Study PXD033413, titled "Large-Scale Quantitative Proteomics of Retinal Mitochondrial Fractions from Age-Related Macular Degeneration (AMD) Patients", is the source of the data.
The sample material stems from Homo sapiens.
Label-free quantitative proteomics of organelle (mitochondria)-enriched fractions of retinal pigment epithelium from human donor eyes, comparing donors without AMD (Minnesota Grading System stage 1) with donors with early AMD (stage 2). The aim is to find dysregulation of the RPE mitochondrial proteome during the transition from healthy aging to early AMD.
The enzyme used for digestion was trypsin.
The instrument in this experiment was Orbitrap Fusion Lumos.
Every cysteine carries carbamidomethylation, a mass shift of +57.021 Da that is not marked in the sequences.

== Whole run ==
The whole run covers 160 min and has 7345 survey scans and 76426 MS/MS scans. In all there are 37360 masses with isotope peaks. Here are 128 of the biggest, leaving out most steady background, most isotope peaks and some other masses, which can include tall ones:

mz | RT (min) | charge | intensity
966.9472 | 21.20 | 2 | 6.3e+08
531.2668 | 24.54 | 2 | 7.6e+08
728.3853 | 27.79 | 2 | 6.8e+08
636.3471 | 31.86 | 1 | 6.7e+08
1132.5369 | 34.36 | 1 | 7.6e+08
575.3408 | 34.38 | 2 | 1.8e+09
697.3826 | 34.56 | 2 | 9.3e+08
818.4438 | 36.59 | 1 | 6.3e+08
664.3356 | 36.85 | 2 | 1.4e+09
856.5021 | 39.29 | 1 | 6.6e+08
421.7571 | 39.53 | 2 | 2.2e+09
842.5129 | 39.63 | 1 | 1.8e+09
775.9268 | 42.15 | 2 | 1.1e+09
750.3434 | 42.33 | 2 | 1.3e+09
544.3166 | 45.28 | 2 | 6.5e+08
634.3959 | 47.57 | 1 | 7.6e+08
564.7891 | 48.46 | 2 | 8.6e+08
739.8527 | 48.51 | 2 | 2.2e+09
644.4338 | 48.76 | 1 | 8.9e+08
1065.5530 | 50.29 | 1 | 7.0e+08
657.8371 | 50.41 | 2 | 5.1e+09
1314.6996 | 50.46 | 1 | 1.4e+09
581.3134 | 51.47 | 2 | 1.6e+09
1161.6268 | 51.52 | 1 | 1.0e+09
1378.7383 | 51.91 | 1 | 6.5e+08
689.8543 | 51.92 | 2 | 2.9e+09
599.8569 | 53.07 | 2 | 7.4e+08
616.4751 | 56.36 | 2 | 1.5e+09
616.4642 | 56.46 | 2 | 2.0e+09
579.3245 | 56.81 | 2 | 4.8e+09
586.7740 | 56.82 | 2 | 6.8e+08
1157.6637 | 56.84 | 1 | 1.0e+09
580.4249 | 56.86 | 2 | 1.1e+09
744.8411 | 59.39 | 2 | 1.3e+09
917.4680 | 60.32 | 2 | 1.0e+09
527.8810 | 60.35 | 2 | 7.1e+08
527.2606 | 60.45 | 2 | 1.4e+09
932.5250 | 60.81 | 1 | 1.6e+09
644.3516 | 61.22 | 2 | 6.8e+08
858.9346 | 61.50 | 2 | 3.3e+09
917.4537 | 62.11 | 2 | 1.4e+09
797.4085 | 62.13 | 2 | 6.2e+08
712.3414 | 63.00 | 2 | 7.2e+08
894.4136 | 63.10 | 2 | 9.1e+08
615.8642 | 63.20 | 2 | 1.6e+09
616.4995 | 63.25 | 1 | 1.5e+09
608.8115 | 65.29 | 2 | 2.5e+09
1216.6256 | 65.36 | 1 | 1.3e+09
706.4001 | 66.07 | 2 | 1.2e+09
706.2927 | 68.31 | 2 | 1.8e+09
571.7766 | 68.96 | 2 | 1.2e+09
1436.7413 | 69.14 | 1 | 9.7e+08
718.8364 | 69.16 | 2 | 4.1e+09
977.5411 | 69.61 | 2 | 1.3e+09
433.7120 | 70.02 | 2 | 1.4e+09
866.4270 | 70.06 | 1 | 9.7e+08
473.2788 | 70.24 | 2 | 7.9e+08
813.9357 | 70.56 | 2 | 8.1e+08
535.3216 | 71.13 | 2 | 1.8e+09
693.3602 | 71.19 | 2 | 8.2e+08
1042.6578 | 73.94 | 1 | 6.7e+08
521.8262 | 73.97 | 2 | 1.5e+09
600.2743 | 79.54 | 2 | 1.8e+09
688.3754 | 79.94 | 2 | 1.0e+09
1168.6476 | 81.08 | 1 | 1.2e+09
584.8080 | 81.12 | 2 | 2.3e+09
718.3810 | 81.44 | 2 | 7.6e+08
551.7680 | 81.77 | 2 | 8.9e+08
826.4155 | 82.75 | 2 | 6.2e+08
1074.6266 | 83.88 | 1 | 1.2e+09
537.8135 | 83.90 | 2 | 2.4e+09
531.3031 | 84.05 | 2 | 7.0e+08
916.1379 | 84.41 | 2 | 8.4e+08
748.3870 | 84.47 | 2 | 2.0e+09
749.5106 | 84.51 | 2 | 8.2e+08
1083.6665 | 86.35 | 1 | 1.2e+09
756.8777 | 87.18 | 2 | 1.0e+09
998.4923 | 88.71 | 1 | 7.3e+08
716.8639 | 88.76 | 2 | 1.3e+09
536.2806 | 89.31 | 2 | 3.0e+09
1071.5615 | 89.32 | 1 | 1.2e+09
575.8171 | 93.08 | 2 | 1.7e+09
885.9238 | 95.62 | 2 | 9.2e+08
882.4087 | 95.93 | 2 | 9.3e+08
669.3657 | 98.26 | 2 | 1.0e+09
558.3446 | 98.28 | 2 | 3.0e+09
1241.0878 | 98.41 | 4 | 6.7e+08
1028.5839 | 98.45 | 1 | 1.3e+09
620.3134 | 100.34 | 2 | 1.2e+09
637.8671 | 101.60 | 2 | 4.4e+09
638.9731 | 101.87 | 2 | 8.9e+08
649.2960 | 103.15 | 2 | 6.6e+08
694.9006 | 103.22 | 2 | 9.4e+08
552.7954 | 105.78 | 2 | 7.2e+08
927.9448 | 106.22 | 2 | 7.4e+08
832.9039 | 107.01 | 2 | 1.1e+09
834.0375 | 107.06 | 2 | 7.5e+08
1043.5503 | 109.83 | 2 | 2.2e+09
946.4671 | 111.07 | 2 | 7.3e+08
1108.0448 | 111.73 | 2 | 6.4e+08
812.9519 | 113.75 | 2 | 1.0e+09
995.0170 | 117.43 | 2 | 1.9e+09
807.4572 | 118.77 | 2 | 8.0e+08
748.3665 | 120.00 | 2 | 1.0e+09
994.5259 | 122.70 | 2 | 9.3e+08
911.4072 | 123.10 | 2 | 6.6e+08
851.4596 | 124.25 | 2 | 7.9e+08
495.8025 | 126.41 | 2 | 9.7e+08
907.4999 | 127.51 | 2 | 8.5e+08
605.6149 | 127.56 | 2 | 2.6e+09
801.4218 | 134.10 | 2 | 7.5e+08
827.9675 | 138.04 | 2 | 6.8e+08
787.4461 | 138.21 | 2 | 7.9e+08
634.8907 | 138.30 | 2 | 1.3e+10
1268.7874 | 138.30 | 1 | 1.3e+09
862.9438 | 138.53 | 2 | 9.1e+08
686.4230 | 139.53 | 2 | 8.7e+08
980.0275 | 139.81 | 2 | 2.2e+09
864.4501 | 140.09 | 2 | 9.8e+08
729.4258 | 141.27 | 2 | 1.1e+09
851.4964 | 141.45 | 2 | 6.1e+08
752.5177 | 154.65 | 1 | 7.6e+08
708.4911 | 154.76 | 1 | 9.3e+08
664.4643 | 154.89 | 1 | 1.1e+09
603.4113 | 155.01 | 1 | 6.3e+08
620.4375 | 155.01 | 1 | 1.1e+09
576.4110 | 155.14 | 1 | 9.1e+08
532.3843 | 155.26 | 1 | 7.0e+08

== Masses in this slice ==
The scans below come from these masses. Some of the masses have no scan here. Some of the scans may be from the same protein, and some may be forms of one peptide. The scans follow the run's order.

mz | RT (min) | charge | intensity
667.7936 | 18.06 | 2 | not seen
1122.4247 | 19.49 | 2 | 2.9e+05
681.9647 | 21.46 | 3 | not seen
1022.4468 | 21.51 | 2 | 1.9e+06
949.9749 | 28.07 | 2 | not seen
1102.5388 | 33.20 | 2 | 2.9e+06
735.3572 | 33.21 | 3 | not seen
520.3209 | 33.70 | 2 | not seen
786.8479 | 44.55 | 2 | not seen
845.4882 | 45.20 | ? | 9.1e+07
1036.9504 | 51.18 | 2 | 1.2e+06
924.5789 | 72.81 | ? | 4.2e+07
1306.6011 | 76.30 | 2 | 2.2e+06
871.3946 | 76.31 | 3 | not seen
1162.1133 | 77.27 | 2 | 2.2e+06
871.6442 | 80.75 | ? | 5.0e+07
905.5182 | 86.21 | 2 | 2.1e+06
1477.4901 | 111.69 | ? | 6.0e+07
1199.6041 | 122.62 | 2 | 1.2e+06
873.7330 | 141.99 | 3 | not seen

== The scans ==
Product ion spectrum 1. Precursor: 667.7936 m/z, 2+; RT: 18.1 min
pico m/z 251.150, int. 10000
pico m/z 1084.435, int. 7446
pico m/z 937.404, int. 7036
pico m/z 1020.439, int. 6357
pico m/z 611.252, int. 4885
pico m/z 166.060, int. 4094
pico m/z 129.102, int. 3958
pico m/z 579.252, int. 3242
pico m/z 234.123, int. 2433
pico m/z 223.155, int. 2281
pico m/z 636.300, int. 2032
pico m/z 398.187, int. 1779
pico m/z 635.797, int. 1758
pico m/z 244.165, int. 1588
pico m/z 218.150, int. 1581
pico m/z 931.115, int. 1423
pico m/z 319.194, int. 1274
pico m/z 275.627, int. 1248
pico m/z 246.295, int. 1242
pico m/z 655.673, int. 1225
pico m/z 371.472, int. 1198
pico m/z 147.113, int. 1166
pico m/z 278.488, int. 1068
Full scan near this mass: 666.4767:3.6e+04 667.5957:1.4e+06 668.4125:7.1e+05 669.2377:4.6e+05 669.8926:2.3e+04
Annotation: y1 at 147.113 | y2 at 218.150 | y3 at 319.194 | y9 at 937.404 | y10 at 1084.435 | y11^2 at 611.252 | b2 at 251.150 | b3 at 398.187 | y1-H2O at 129.102 | y10-CH4SO at 1020.439 | y11-CH4SO^2 at 579.252 | a2 at 223.155 | prec-CH4SO^2 at 635.797 | prec-CH4SO^2 iso1 at 636.300
Candidate sequences: {"IHM[Oxidation]GSCAENTAK": "secure"}
Source protein: Acetyl-CoA acetyltransferase, mitochondrial (ACAT1, P24752)

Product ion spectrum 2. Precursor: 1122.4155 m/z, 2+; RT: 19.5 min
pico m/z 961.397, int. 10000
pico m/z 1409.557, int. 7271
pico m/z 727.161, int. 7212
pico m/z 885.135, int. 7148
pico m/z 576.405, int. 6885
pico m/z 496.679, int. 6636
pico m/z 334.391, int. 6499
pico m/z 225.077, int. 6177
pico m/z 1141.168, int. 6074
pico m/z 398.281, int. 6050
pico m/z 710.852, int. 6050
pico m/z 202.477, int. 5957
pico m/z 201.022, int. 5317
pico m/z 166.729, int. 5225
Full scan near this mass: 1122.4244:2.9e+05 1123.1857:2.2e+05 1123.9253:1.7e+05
Annotation: y8 at 961.397 | y12 at 1409.557
Candidate sequences: {"SCNNQCACNSSPCEQQSGR": "uncertain"}
Source protein: Scavenger receptor class F member 2 (SCARF2, Q96GP6), if the peptide is right

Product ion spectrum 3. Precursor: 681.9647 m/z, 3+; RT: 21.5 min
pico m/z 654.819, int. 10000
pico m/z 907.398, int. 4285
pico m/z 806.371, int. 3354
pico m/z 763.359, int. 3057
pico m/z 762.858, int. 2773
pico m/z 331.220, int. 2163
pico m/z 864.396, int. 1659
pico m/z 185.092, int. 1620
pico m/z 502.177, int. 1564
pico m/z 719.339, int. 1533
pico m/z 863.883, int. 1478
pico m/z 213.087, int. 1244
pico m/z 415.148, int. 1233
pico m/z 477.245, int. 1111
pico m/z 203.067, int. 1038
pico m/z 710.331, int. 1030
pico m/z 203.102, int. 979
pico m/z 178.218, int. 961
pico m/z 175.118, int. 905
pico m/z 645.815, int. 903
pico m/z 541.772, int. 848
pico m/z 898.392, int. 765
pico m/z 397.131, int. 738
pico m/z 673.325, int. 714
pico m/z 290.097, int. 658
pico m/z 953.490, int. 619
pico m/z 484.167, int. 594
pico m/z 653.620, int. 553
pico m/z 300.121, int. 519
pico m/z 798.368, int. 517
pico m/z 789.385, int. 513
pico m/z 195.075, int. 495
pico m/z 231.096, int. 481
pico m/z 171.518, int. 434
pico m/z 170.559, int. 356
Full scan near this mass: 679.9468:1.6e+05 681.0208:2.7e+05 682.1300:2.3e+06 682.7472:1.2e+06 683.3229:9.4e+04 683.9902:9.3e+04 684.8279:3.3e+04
Annotation: y1 at 175.118 | y2 at 331.220 | y8 at 953.490 | y8^2 at 477.245 | y9^2 at 541.772 | y11^2 at 654.819 | y12^2 at 719.339 | y13^2 at 762.858 | y14^2 at 806.371 | y15^2 at 863.883 | y16^2 at 907.398 | b2 at 231.096 | y11-H2O^2 at 645.815 | y12-H2O^2 at 710.331 | y16-H2O^2 at 898.392 | b2-H2O at 213.087 | b3-H2O at 300.121 | b4-H2O at 415.148 | b5-H2O at 502.177 | a2 at 203.102 | internal SD at 203.067 | internal SDS at 290.097 | y13^2 iso1 at 763.359
Candidate sequences: {"ETSDSSEPEEAPHTTDRR": "secure"}
Source protein: Rab effector MyRIP (MYRIP, Q8NFW9)

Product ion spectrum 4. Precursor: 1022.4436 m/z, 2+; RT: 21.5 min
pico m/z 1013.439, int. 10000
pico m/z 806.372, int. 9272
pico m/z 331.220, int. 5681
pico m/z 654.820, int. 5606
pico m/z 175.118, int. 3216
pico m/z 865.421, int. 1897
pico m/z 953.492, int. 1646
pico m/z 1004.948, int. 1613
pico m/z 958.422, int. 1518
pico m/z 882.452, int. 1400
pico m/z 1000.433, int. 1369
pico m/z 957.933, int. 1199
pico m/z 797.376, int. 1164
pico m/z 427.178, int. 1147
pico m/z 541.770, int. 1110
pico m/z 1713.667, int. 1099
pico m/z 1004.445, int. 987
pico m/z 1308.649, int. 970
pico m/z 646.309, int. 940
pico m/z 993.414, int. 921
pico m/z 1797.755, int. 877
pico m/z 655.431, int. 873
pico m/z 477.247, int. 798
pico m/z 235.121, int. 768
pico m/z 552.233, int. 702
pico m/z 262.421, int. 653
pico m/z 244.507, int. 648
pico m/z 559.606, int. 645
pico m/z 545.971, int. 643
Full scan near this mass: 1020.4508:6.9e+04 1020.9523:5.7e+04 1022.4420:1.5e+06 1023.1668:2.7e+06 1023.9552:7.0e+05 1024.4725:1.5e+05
Same neutral mass as scan 3, in a different charge state and at about the same time. Shared peaks include scan 3's y1, y2, y8, y9^2, y11^2 and y14^2.
Annotation: y1 at 175.118 | y2 at 331.220 | y7 at 882.452 | y8 at 953.492 | y9^2 at 541.770 | y11^2 at 654.820 | y14^2 at 806.372 | y17^2 at 957.933 | b16 at 1713.667 | y7-NH3 at 865.421 | y11-NH3^2 at 646.309 | y14-H2O^2 at 797.376 | prec-H2O^2 at 1013.439 | internal PH at 235.121
Candidate sequences: {"ETSDSSEPEEAPHTTDRR": "probable"}
Source protein: Rab effector MyRIP (MYRIP, Q8NFW9)

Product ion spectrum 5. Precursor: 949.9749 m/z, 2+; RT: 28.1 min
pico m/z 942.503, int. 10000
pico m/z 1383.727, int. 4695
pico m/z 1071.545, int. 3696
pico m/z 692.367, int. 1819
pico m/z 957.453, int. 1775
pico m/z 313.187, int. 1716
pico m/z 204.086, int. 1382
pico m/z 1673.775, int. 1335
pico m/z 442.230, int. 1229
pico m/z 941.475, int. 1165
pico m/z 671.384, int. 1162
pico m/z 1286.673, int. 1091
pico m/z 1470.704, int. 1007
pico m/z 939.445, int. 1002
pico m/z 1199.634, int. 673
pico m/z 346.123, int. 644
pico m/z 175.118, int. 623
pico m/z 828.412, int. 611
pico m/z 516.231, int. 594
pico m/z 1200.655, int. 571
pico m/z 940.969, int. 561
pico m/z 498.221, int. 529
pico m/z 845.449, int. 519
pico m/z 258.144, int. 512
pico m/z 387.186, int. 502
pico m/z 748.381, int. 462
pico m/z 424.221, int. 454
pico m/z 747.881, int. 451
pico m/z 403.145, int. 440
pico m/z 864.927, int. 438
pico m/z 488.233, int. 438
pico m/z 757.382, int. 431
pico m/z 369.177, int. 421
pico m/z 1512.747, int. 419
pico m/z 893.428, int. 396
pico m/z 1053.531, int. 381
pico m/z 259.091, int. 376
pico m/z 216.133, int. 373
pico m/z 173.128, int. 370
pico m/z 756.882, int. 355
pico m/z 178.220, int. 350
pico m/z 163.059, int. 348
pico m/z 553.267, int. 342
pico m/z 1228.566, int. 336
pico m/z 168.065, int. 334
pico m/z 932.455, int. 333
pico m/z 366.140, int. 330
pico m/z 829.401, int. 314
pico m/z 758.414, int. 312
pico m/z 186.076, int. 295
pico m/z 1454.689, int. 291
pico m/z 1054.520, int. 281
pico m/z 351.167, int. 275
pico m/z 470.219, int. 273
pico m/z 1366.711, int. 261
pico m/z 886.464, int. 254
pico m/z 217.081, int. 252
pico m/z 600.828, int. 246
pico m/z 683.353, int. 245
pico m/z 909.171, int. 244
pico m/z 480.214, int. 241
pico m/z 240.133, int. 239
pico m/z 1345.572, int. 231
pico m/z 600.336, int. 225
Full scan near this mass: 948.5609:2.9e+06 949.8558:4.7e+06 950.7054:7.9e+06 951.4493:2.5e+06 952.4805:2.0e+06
Annotation: y1 at 175.118 | y6 at 671.384 | y7 at 758.414 | y8 at 845.449 | y9 at 942.503 | y10 at 1071.545 | y11 at 1199.634 | y12 at 1286.673 | y13 at 1383.727 | y13^2 at 692.367 | y14 at 1512.747 | y14^2 at 756.882 | y16^2 at 864.927 | y17^2 at 893.428 | b3 at 258.144 | b4 at 387.186 | b5 at 516.231 | b8 at 828.412 | b9 at 957.453 | b10 at 1054.520 | b12 at 1228.566 | y10-H2O at 1053.531 | y13-NH3 at 1366.711 | y13-H2O^2 at 683.353 | y14-H2O^2 at 747.881 | y14-NH3^2 at 748.381 | b3-H2O at 240.133 | b4-H2O at 369.177 | b5-H2O at 498.221 | b9-H2O at 939.445 | b9-H2O^2 at 470.219 | a5 at 488.233 | prec-H2O^2 at 940.969 | prec-NH3^2 at 941.475 | internal SK at 216.133 | internal SE at 217.081 | internal EE at 259.091 | internal PSK at 313.187 | internal SEE at 346.123 | internal GSEE at 403.145 | internal EPSK at 442.230 | y14^2 iso1 at 757.382
Candidate sequences: {"LGSEEPSKEPSSPSAQLR": "secure"}
Source protein: Rab effector MyRIP (MYRIP, Q8NFW9)

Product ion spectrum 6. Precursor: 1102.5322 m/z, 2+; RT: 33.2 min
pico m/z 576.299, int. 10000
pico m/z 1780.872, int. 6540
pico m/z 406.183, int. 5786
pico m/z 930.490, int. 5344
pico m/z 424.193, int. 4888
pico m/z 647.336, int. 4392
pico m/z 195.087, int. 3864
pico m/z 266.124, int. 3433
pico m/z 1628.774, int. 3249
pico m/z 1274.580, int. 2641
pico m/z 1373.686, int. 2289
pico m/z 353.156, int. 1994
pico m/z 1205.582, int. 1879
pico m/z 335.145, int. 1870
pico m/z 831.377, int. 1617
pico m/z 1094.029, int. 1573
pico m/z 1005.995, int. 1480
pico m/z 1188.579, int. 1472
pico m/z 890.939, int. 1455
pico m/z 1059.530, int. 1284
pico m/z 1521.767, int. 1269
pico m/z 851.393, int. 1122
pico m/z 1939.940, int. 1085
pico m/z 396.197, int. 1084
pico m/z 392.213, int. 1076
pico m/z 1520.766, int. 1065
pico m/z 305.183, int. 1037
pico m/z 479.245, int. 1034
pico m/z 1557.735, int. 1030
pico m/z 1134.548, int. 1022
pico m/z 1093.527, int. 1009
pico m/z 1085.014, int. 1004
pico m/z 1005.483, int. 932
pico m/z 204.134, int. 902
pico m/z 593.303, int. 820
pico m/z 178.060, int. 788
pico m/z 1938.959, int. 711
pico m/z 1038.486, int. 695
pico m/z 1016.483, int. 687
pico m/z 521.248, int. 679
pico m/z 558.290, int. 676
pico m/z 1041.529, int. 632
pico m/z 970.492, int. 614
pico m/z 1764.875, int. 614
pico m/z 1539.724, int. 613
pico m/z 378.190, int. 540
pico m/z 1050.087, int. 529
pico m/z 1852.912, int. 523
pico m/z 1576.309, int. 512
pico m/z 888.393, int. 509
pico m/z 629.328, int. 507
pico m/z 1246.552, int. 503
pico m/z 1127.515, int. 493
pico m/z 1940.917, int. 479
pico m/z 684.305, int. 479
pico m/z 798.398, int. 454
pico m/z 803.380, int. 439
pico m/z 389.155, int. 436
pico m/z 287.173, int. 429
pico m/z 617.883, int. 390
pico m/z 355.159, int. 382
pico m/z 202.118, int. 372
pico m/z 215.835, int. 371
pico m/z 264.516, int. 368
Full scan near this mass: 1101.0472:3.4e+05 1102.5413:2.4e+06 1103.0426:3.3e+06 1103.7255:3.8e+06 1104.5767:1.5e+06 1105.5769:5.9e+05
Annotation: y2 at 204.134 | y3 at 305.183 | y4 at 392.213 | y5 at 479.245 | y6 at 576.299 | y7 at 647.336 | y10 at 930.490 | y11 at 1059.530 | y12 at 1188.579 | y14 at 1373.686 | y15 at 1520.766 | y17 at 1780.872 | y17^2 at 890.939 | y19 at 1938.959 | y20^2 at 1005.483 | b2 at 195.087 | b3 at 266.124 | b4 at 353.156 | b5 at 424.193 | b6 at 521.248 | b7 at 684.305 | b8 at 831.377 | b9 at 888.393 | b10 at 1016.483 | b12 at 1274.580 | b15 at 1557.735 | b16 at 1628.774 | y3-H2O at 287.173 | y6-H2O at 558.290 | y7-H2O at 629.328 | y11-H2O at 1041.529 | b4-H2O at 335.145 | b5-H2O at 406.183 | b11-H2O at 1127.515 | b15-H2O at 1539.724 | a5 at 396.197 | a8 at 803.380 | prec-H2O^2 at 1093.527 | prec-NH3^2 at 1094.029 | y15 iso1 at 1521.767
Candidate sequences: {"GHASAPYFGKEEPSVAPSSTGK": "secure"}
Source protein: NADH dehydrogenase [ubiquinone] 1 alpha subcomplex assembly factor 2 (NDUFAF2, Q8N183)

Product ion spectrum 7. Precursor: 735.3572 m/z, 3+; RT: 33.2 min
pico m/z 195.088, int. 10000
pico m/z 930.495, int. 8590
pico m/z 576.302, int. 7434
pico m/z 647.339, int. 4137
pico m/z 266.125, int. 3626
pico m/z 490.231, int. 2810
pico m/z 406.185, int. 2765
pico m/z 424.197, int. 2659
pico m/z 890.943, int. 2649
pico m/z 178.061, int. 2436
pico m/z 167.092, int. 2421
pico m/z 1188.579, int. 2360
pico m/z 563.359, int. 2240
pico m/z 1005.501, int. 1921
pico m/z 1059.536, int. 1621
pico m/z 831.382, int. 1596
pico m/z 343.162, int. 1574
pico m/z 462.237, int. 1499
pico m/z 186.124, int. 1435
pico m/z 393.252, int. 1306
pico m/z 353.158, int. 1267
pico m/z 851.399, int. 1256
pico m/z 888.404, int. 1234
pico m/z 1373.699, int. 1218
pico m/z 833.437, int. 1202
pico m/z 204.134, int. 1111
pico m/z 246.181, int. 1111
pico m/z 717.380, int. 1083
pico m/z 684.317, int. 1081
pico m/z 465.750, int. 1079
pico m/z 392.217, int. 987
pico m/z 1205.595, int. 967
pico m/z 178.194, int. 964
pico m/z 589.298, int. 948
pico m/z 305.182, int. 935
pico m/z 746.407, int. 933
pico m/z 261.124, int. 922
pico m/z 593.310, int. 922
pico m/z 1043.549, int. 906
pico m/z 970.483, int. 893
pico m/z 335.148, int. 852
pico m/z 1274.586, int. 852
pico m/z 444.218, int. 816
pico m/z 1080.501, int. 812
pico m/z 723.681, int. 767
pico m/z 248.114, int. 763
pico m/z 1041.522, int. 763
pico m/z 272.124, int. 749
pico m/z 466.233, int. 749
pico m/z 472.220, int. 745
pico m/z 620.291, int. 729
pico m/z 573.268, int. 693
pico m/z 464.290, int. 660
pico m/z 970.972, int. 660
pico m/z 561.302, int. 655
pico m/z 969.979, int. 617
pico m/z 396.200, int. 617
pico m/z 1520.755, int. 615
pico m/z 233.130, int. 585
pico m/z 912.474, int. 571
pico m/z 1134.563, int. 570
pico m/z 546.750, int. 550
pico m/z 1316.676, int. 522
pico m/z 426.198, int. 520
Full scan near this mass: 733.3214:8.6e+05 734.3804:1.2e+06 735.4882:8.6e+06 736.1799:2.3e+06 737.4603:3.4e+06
Same neutral mass as scan 6, at another charge and at about the same time. The peaks in common include that scan's y7, y10, y11, y12, y14, y15, y17^2 and y20^2.
Annotation: y2 at 204.134 | y3 at 305.182 | y4 at 392.217 | y6 at 576.302 | y7 at 647.339 | y8 at 746.407 | y9 at 833.437 | y10 at 930.495 | y10^2 at 465.750 | y11 at 1059.536 | y12 at 1188.579 | y13 at 1316.676 | y14 at 1373.699 | y15 at 1520.755 | y17^2 at 890.943 | y19^2 at 969.979 | y20^2 at 1005.501 | b2 at 195.088 | b3 at 266.125 | b4 at 353.158 | b5 at 424.197 | b6^2 at 261.124 | b7 at 684.317 | b8 at 831.382 | b9 at 888.404 | b11^2 at 573.268 | b12 at 1274.586 | y2-H2O at 186.124 | y10-H2O at 912.474 | y11-H2O at 1041.522 | b3-H2O at 248.114 | b4-H2O at 335.148 | b5-H2O at 406.185 | a2 at 167.092 | a5 at 396.200 | internal PSS at 272.124 | internal APSS at 343.162 | internal FGKE at 462.237 | internal PYFGK at 593.310 | y19^2 iso1 at 970.483
Candidate sequences: {"GHASAPYFGKEEPSVAPSSTGK": "secure"}
Source protein: NADH dehydrogenase [ubiquinone] 1 alpha subcomplex assembly factor 2 (NDUFAF2, Q8N183)

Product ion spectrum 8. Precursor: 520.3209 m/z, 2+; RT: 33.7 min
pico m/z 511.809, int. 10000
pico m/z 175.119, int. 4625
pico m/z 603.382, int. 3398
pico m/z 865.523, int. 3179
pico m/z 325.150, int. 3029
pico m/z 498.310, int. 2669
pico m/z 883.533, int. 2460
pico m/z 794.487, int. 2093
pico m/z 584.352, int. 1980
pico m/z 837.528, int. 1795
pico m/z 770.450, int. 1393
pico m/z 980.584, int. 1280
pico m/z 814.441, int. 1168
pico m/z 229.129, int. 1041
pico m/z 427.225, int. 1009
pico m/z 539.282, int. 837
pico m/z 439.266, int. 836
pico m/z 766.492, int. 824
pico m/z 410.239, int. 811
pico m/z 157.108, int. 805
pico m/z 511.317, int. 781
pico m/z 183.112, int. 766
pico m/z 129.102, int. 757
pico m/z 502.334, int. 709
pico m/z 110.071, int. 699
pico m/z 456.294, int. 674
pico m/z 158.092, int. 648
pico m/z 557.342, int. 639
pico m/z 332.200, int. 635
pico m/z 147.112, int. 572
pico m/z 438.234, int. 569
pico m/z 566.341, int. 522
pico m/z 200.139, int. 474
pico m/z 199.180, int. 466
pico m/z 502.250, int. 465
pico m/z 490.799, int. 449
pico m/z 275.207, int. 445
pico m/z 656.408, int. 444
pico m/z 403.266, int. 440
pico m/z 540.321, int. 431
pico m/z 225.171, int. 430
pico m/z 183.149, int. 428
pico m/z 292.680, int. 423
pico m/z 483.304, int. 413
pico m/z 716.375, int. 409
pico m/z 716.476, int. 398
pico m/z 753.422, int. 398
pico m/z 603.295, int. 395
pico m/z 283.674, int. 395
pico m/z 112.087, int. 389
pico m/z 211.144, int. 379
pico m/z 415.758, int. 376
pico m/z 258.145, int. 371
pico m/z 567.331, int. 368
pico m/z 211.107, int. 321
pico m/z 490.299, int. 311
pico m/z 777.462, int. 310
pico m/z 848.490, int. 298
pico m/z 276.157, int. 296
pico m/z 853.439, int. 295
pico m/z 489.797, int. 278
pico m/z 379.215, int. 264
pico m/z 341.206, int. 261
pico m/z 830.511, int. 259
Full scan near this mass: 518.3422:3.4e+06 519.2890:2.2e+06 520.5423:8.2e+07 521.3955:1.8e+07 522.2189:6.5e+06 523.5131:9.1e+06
Annotation: y1 at 175.119 | y4 at 456.294 | y5 at 557.342 | y6 at 656.408 | y7 at 770.450 | y8 at 883.533 | b4 at 483.304 | b5 at 584.352 | b5^2 at 292.680 | b6^2 at 341.206 | b7 at 794.487 | b8 at 865.523 | y1-H2O at 157.108 | y1-NH3 at 158.092 | y2-NH3 at 229.129 | y4-NH3 at 439.266 | y7-NH3 at 753.422 | b5-H2O at 566.341 | b5-H2O^2 at 283.674 | b6-H2O^2 at 332.200 | b7-NH3 at 777.462 | b8-NH3 at 848.490 | a7 at 766.492 | a8 at 837.528 | prec-H2O^2 at 511.317 | prec-NH3^2 at 511.809 | internal PL-CO at 183.149 | internal PL at 211.144 | R-NH3 immonium at 112.087
Candidate sequences: {"RLNVTPLAR": "secure"}
Source protein: Acetyl-CoA acetyltransferase, mitochondrial (ACAT1, P24752)

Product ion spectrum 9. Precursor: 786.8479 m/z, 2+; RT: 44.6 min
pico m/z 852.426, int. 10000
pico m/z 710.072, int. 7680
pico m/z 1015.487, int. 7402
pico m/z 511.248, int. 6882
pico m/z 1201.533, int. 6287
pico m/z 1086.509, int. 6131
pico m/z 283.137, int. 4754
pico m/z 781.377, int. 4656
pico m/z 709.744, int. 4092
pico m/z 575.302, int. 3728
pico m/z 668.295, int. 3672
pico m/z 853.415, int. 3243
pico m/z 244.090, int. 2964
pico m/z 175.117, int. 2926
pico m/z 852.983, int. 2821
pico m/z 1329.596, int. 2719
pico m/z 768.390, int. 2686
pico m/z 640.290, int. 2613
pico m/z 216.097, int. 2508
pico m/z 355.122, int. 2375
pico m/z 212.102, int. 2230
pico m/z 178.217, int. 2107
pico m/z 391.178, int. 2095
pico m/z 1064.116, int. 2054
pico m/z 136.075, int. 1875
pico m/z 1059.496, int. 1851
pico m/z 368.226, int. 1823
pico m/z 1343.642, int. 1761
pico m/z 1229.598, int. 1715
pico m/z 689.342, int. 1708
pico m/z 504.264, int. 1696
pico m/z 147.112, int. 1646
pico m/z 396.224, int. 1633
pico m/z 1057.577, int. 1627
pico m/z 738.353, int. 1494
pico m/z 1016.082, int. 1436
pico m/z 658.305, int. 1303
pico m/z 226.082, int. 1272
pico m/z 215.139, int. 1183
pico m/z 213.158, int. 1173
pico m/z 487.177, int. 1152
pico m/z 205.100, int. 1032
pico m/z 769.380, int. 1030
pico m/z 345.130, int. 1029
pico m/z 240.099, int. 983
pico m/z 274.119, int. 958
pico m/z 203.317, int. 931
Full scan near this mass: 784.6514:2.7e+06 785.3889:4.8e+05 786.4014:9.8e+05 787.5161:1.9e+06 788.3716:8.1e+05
Annotation: y1 at 175.117 | y5 at 668.295 | y6 at 781.377 | y7 at 852.426 | y8 at 1015.487 | y9 at 1086.509 | y10 at 1201.533 | y11 at 1329.596 | b2 at 244.090 | b4 at 487.177 | b2-H2O at 226.082 | b3-NH3 at 355.122 | a2 at 216.097 | Y immonium at 136.075
Candidate sequences: {"NEQDAYAINS[Formyl]YTR": "favoured", "NEQDAYAINSYT[Formyl]R": "outside chance"}
Source protein: Acetyl-CoA acetyltransferase, mitochondrial (ACAT1, P24752)

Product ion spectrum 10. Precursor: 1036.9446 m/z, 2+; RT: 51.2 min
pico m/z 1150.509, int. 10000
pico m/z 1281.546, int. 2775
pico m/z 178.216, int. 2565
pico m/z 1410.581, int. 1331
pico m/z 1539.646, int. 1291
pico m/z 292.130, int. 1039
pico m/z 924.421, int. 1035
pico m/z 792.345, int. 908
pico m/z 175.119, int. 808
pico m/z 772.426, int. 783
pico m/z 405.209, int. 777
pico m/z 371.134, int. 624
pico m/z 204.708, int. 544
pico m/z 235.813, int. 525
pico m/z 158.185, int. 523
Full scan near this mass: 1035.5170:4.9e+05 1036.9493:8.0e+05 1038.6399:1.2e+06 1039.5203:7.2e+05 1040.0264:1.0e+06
Annotation: y1 at 175.119 | y9 at 924.421 | y11 at 1150.509 | y12 at 1281.546 | y13 at 1410.581 | y14 at 1539.646 | b3 at 405.209 | b6 at 792.345 | internal YQ at 292.130
Candidate sequences: {"IYQEEEMPESGAGSEFNR": "probable"}
Source protein: General transcription factor IIF subunit 1 (GTF2F1, P35269)

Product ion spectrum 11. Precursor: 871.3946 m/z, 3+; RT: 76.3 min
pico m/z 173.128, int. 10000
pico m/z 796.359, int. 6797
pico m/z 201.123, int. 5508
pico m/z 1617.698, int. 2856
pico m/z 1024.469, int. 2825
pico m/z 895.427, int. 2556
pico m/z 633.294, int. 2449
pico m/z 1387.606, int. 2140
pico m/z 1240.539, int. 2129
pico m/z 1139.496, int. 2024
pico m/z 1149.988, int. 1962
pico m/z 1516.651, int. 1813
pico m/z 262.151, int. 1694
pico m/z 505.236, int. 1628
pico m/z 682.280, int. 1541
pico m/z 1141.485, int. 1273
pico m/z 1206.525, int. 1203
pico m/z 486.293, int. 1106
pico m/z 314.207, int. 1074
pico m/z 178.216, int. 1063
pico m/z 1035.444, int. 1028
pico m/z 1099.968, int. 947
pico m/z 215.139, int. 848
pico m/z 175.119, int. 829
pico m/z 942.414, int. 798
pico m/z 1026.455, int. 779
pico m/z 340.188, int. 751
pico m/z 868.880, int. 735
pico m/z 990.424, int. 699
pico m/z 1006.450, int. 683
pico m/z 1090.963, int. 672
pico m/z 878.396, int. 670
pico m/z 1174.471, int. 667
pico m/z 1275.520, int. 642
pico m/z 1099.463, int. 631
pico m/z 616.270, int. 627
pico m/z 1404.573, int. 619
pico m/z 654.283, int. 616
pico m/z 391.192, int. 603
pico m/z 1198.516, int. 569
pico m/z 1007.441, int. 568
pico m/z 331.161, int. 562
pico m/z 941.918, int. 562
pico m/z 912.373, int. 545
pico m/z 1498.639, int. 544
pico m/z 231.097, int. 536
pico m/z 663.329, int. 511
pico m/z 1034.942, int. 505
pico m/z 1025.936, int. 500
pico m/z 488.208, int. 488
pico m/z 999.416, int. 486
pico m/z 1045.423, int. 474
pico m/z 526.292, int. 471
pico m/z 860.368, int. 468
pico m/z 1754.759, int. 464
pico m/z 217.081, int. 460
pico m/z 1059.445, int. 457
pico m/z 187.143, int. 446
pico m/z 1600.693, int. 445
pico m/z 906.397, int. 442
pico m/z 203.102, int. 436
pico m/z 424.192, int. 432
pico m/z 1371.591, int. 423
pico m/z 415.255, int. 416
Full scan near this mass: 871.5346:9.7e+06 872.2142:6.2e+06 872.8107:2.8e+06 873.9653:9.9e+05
Annotation: y1 at 175.119 | y2 at 262.151 | y3 at 391.192 | y4 at 505.236 | y5 at 633.294 | y6 at 796.359 | y7 at 895.427 | y8 at 1024.469 | y9 at 1139.496 | y10 at 1240.539 | y11 at 1387.606 | y12 at 1516.651 | y13 at 1617.698 | y14 at 1754.759 | y15^2 at 906.397 | y16^2 at 941.918 | y17^2 at 999.416 | y18^2 at 1034.942 | y19^2 at 1099.463 | y20^2 at 1149.988 | y21^2 at 1206.525 | b2 at 201.123 | b3 at 314.207 | b4 at 415.255 | y4-NH3 at 488.208 | y5-NH3 at 616.270 | y7-NH3 at 878.396 | y8-H2O at 1006.450 | y8-NH3 at 1007.441 | y12-H2O at 1498.639 | y14-H2O^2 at 868.880 | y17-H2O^2 at 990.424 | y18-H2O^2 at 1025.936 | y20-NH3^2 at 1141.485 | a2 at 173.128 | internal LT-CO at 187.143 | internal TE-CO at 203.102 | internal LT at 215.139 | internal TD at 217.081 | internal TE at 231.097 | y16^2 iso1 at 942.414 | y18^2 iso1 at 1035.444 | y19^2 iso1 at 1099.968
Candidate sequences: {"SLLTEADAGHTEFTDEVYQNESR": "secure"}
Source protein: Myoferlin (MYOF, Q9NZM1)

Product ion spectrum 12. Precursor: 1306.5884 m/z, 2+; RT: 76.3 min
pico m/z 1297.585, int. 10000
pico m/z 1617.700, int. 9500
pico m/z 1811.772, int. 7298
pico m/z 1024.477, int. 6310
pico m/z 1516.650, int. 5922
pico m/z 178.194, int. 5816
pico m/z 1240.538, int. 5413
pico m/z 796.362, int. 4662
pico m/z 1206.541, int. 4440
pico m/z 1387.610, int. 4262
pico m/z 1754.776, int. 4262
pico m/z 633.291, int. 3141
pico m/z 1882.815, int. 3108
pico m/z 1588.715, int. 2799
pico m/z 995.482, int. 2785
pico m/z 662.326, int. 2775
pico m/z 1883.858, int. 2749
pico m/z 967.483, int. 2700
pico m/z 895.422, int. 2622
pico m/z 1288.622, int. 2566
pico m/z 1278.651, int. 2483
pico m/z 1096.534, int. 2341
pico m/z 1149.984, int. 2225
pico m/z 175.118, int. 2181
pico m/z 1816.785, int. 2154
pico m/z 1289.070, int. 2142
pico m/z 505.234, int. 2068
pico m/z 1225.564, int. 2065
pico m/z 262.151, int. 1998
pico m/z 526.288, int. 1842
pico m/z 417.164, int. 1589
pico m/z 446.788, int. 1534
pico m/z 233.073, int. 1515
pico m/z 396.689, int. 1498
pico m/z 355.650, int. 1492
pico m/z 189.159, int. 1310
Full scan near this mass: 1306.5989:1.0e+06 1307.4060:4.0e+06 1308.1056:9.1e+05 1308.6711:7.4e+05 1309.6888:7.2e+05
The same neutral mass as scan 11, at another charge and at about the same time. Shared peaks include scan 11's y8, y10, y11, y12, y13, y14, y20^2 and y21^2.
Annotation: y1 at 175.118 | y2 at 262.151 | y4 at 505.234 | y5 at 633.291 | y6 at 796.362 | y7 at 895.422 | y8 at 1024.477 | y10 at 1240.538 | y11 at 1387.610 | y12 at 1516.650 | y13 at 1617.700 | y14 at 1754.776 | y15 at 1811.772 | y16 at 1882.815 | y20^2 at 1149.984 | y21^2 at 1206.541 | b10 at 995.482 | b11 at 1096.534 | b12 at 1225.564 | b15 at 1588.715 | b5-H2O at 526.288 | a10 at 967.483 | prec-H2O^2 at 1297.585 | internal TEAD at 417.164
Candidate sequences: {"SLLTEADAGHTEFTDEVYQNESR": "secure"}
Source protein: Myoferlin (MYOF, Q9NZM1)

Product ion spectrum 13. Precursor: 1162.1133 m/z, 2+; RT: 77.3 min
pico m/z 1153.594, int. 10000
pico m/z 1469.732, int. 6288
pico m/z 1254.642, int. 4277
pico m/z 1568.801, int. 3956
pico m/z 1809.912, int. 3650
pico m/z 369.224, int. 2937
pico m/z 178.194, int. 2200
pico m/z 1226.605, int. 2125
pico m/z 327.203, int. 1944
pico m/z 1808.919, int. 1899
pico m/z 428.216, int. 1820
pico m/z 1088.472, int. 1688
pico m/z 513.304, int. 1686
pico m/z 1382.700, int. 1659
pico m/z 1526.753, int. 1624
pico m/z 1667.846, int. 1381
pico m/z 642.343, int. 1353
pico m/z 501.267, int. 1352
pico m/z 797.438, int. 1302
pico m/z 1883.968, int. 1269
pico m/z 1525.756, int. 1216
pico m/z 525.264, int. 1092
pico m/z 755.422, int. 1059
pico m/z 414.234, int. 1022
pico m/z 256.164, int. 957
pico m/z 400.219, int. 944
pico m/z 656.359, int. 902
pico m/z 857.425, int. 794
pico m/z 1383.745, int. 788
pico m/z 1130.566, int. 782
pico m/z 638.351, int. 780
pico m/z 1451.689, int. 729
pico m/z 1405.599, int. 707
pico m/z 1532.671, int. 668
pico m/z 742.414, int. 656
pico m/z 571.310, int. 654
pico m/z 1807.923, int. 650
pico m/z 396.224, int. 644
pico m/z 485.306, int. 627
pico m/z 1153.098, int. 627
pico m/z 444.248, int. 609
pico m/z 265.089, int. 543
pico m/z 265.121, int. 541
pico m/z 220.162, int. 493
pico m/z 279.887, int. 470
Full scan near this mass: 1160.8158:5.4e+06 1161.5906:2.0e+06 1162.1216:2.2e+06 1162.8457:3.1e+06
Annotation: y3 at 369.224 | y12 at 1153.594 | y13 at 1254.642 | y14 at 1382.700 | y15 at 1469.732 | y16 at 1568.801 | b3 at 256.164 | b4 at 327.203 | b7 at 656.359 | b8 at 755.422 | b20 at 1883.968 | b7-H2O at 638.351 | b19-NH3 at 1809.912 | internal VVSQ at 414.234
Candidate sequences: {"LAAAISEVVSQTPASTTQAGAPPR": "probable"}
Source protein: Calpastatin (CAST, P20810)

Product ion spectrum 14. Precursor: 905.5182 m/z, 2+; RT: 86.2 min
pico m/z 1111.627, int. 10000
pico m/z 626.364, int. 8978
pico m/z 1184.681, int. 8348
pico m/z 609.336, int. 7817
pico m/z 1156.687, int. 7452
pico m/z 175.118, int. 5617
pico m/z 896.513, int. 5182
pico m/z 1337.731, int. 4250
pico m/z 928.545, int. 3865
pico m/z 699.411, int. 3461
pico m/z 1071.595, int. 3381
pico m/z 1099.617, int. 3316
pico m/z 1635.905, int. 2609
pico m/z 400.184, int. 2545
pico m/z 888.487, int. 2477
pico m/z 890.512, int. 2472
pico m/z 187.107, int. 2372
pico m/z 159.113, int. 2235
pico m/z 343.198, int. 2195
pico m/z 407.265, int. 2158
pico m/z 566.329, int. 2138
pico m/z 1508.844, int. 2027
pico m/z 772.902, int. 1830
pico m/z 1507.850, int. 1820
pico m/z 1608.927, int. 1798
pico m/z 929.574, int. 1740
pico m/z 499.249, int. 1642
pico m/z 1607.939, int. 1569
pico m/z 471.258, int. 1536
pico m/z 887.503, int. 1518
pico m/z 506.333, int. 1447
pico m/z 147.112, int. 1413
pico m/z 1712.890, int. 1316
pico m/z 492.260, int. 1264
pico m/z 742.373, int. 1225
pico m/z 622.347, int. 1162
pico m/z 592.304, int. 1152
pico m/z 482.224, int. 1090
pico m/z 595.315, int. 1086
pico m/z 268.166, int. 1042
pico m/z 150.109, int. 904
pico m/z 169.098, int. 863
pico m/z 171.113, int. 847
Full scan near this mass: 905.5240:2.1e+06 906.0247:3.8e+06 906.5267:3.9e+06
Annotation: y1 at 175.118 | y6 at 626.364 | y10 at 1111.627 | b2 at 187.107 | b4 at 343.198 | b7 at 699.411 | b10 at 1071.595 | b11 at 1184.681 | b16 at 1635.905 | y6-NH3 at 609.336 | y12-NH3 at 1337.731 | y14-NH3 at 1507.850 | b2-H2O at 169.098 | b3-H2O at 268.166 | a2 at 159.113 | a11 at 1156.687 | prec-H2O^2 at 896.513 | internal GI at 171.113 | y14-NH3 iso1 at 1508.844
Candidate sequences: {"SVVGISRPFQIPPGSLR": "probable"}
Source protein: Inositol polyphosphate 5-phosphatase K (INPP5K, Q9BT40)

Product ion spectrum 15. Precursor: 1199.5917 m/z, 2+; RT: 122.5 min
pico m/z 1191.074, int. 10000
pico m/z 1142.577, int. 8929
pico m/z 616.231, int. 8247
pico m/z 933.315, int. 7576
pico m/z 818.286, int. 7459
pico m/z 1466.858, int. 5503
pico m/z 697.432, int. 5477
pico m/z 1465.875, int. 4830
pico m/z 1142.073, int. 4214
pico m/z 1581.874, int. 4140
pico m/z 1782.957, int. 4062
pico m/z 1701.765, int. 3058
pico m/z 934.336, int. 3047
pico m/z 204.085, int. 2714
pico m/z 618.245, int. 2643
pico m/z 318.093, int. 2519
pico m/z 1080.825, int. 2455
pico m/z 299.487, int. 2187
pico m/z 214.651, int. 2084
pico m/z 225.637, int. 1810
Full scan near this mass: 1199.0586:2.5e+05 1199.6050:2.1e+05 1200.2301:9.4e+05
Annotation: y7 at 697.432 | y14 at 1465.875 | y17 at 1782.957 | y21^2 at 1142.073 | b5 at 616.231 | b7 at 818.286 | b8 at 933.315 | b15 at 1701.765 | prec-NH3^2 at 1191.074 | internal DSD at 318.093 | y21^2 iso1 at 1142.577
Candidate sequences: {"DRDNDSDDVESNLLLPAGIALR": "uncertain"}
Source protein: Myoferlin (MYOF, Q9NZM1), if the peptide is right

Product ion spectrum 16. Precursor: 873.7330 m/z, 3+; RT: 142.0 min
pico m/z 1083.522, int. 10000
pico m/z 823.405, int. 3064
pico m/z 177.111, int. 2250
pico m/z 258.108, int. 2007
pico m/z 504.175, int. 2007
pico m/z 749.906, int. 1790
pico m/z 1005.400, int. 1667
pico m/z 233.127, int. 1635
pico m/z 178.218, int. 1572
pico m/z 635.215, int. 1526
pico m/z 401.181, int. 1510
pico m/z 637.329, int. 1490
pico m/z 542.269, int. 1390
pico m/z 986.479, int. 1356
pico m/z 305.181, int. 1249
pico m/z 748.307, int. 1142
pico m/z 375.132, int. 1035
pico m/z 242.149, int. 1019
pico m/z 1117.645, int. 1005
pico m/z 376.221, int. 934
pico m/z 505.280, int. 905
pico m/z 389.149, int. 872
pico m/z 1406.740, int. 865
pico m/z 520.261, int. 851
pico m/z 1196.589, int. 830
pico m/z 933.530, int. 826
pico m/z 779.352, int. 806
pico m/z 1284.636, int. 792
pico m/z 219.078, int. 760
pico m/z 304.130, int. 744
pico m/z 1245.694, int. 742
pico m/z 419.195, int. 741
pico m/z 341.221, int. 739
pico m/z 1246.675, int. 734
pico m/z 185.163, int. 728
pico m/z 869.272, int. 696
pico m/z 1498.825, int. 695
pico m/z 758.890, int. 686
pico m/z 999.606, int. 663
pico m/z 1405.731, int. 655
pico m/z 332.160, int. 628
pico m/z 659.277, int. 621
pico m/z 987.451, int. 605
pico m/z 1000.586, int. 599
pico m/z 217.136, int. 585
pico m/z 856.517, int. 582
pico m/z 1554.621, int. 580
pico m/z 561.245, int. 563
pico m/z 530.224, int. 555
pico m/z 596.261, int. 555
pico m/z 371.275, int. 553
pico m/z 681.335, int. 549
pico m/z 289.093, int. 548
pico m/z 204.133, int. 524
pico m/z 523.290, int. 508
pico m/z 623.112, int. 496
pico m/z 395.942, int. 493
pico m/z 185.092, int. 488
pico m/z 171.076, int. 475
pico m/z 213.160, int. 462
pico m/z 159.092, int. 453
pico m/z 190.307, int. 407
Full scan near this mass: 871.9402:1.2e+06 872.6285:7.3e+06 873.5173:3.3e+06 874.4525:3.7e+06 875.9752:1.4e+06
Annotation: y2 at 204.133 | y3 at 305.181 | y4 at 376.221 | y5 at 523.290 | y6 at 637.329 | y7 at 823.405 | y8 at 986.479 | y9 at 1083.522 | y9^2 at 542.269 | y10 at 1196.589 | b3 at 375.132 | b4 at 504.175 | b5 at 635.215 | b6 at 748.307 | b8 at 1005.400 | y5-H2O at 505.280 | a2 at 219.078 | internal PS at 185.092 | internal LQ at 242.149 | internal QE at 258.108 | internal PSF at 332.160 | internal MQE at 389.149 | internal PSFS at 419.195 | internal PYWN at 561.245 | internal PYWNFA at 779.352 | W immonium at 159.092
Candidate sequences: {"DMQEMLQEPSFSLPYWNFATGK": "secure"}
Source protein: 5,6-dihydroxyindole-2-carboxylic acid oxidase (TYRP1, P17643)

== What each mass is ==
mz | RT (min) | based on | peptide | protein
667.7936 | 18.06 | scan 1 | IHM[Oxidation]GSCAENTAK | ACAT1
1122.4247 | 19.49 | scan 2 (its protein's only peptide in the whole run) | SCNNQCACNSSPCEQQSGR (uncertain) | SCARF2, if the peptide is right (rests on one peptide)
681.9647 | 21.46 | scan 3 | ETSDSSEPEEAPHTTDRR | MYRIP
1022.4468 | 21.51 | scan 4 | ETSDSSEPEEAPHTTDRR | MYRIP
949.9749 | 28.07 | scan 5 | LGSEEPSKEPSSPSAQLR | MYRIP
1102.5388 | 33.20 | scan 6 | GHASAPYFGKEEPSVAPSSTGK | NDUFAF2
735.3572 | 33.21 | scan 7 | GHASAPYFGKEEPSVAPSSTGK | NDUFAF2
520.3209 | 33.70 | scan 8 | RLNVTPLAR | ACAT1
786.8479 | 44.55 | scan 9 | NEQDAYAINS[Formyl]YTR (site uncertain) | ACAT1
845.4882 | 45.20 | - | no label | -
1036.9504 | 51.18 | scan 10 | IYQEEEMPESGAGSEFNR | GTF2F1
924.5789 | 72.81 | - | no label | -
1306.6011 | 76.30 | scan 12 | SLLTEADAGHTEFTDEVYQNESR | MYOF
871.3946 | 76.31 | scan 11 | SLLTEADAGHTEFTDEVYQNESR | MYOF
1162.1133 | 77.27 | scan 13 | LAAAISEVVSQTPASTTQAGAPPR | CAST
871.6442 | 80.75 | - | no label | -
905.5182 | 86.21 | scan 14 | SVVGISRPFQIPPGSLR | INPP5K
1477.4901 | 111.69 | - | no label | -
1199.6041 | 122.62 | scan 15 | DRDNDSDDVESNLLLPAGIALR (uncertain) | MYOF, if the peptide is right
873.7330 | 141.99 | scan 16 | DMQEMLQEPSFSLPYWNFATGK | TYRP1

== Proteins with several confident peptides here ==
- Scans 1, 8 and 9: 3 peptides of Acetyl-CoA acetyltransferase, mitochondrial (ACAT1, P24752). These scans cover residues 191-202, 209-221 and 303-311 of its 427 residues.
- Scans 3, 4 and 5: 2 peptides of Rab effector MyRIP (MYRIP, Q8NFW9). These scans cover residues 506-523 and 532-549 of its 859 residues.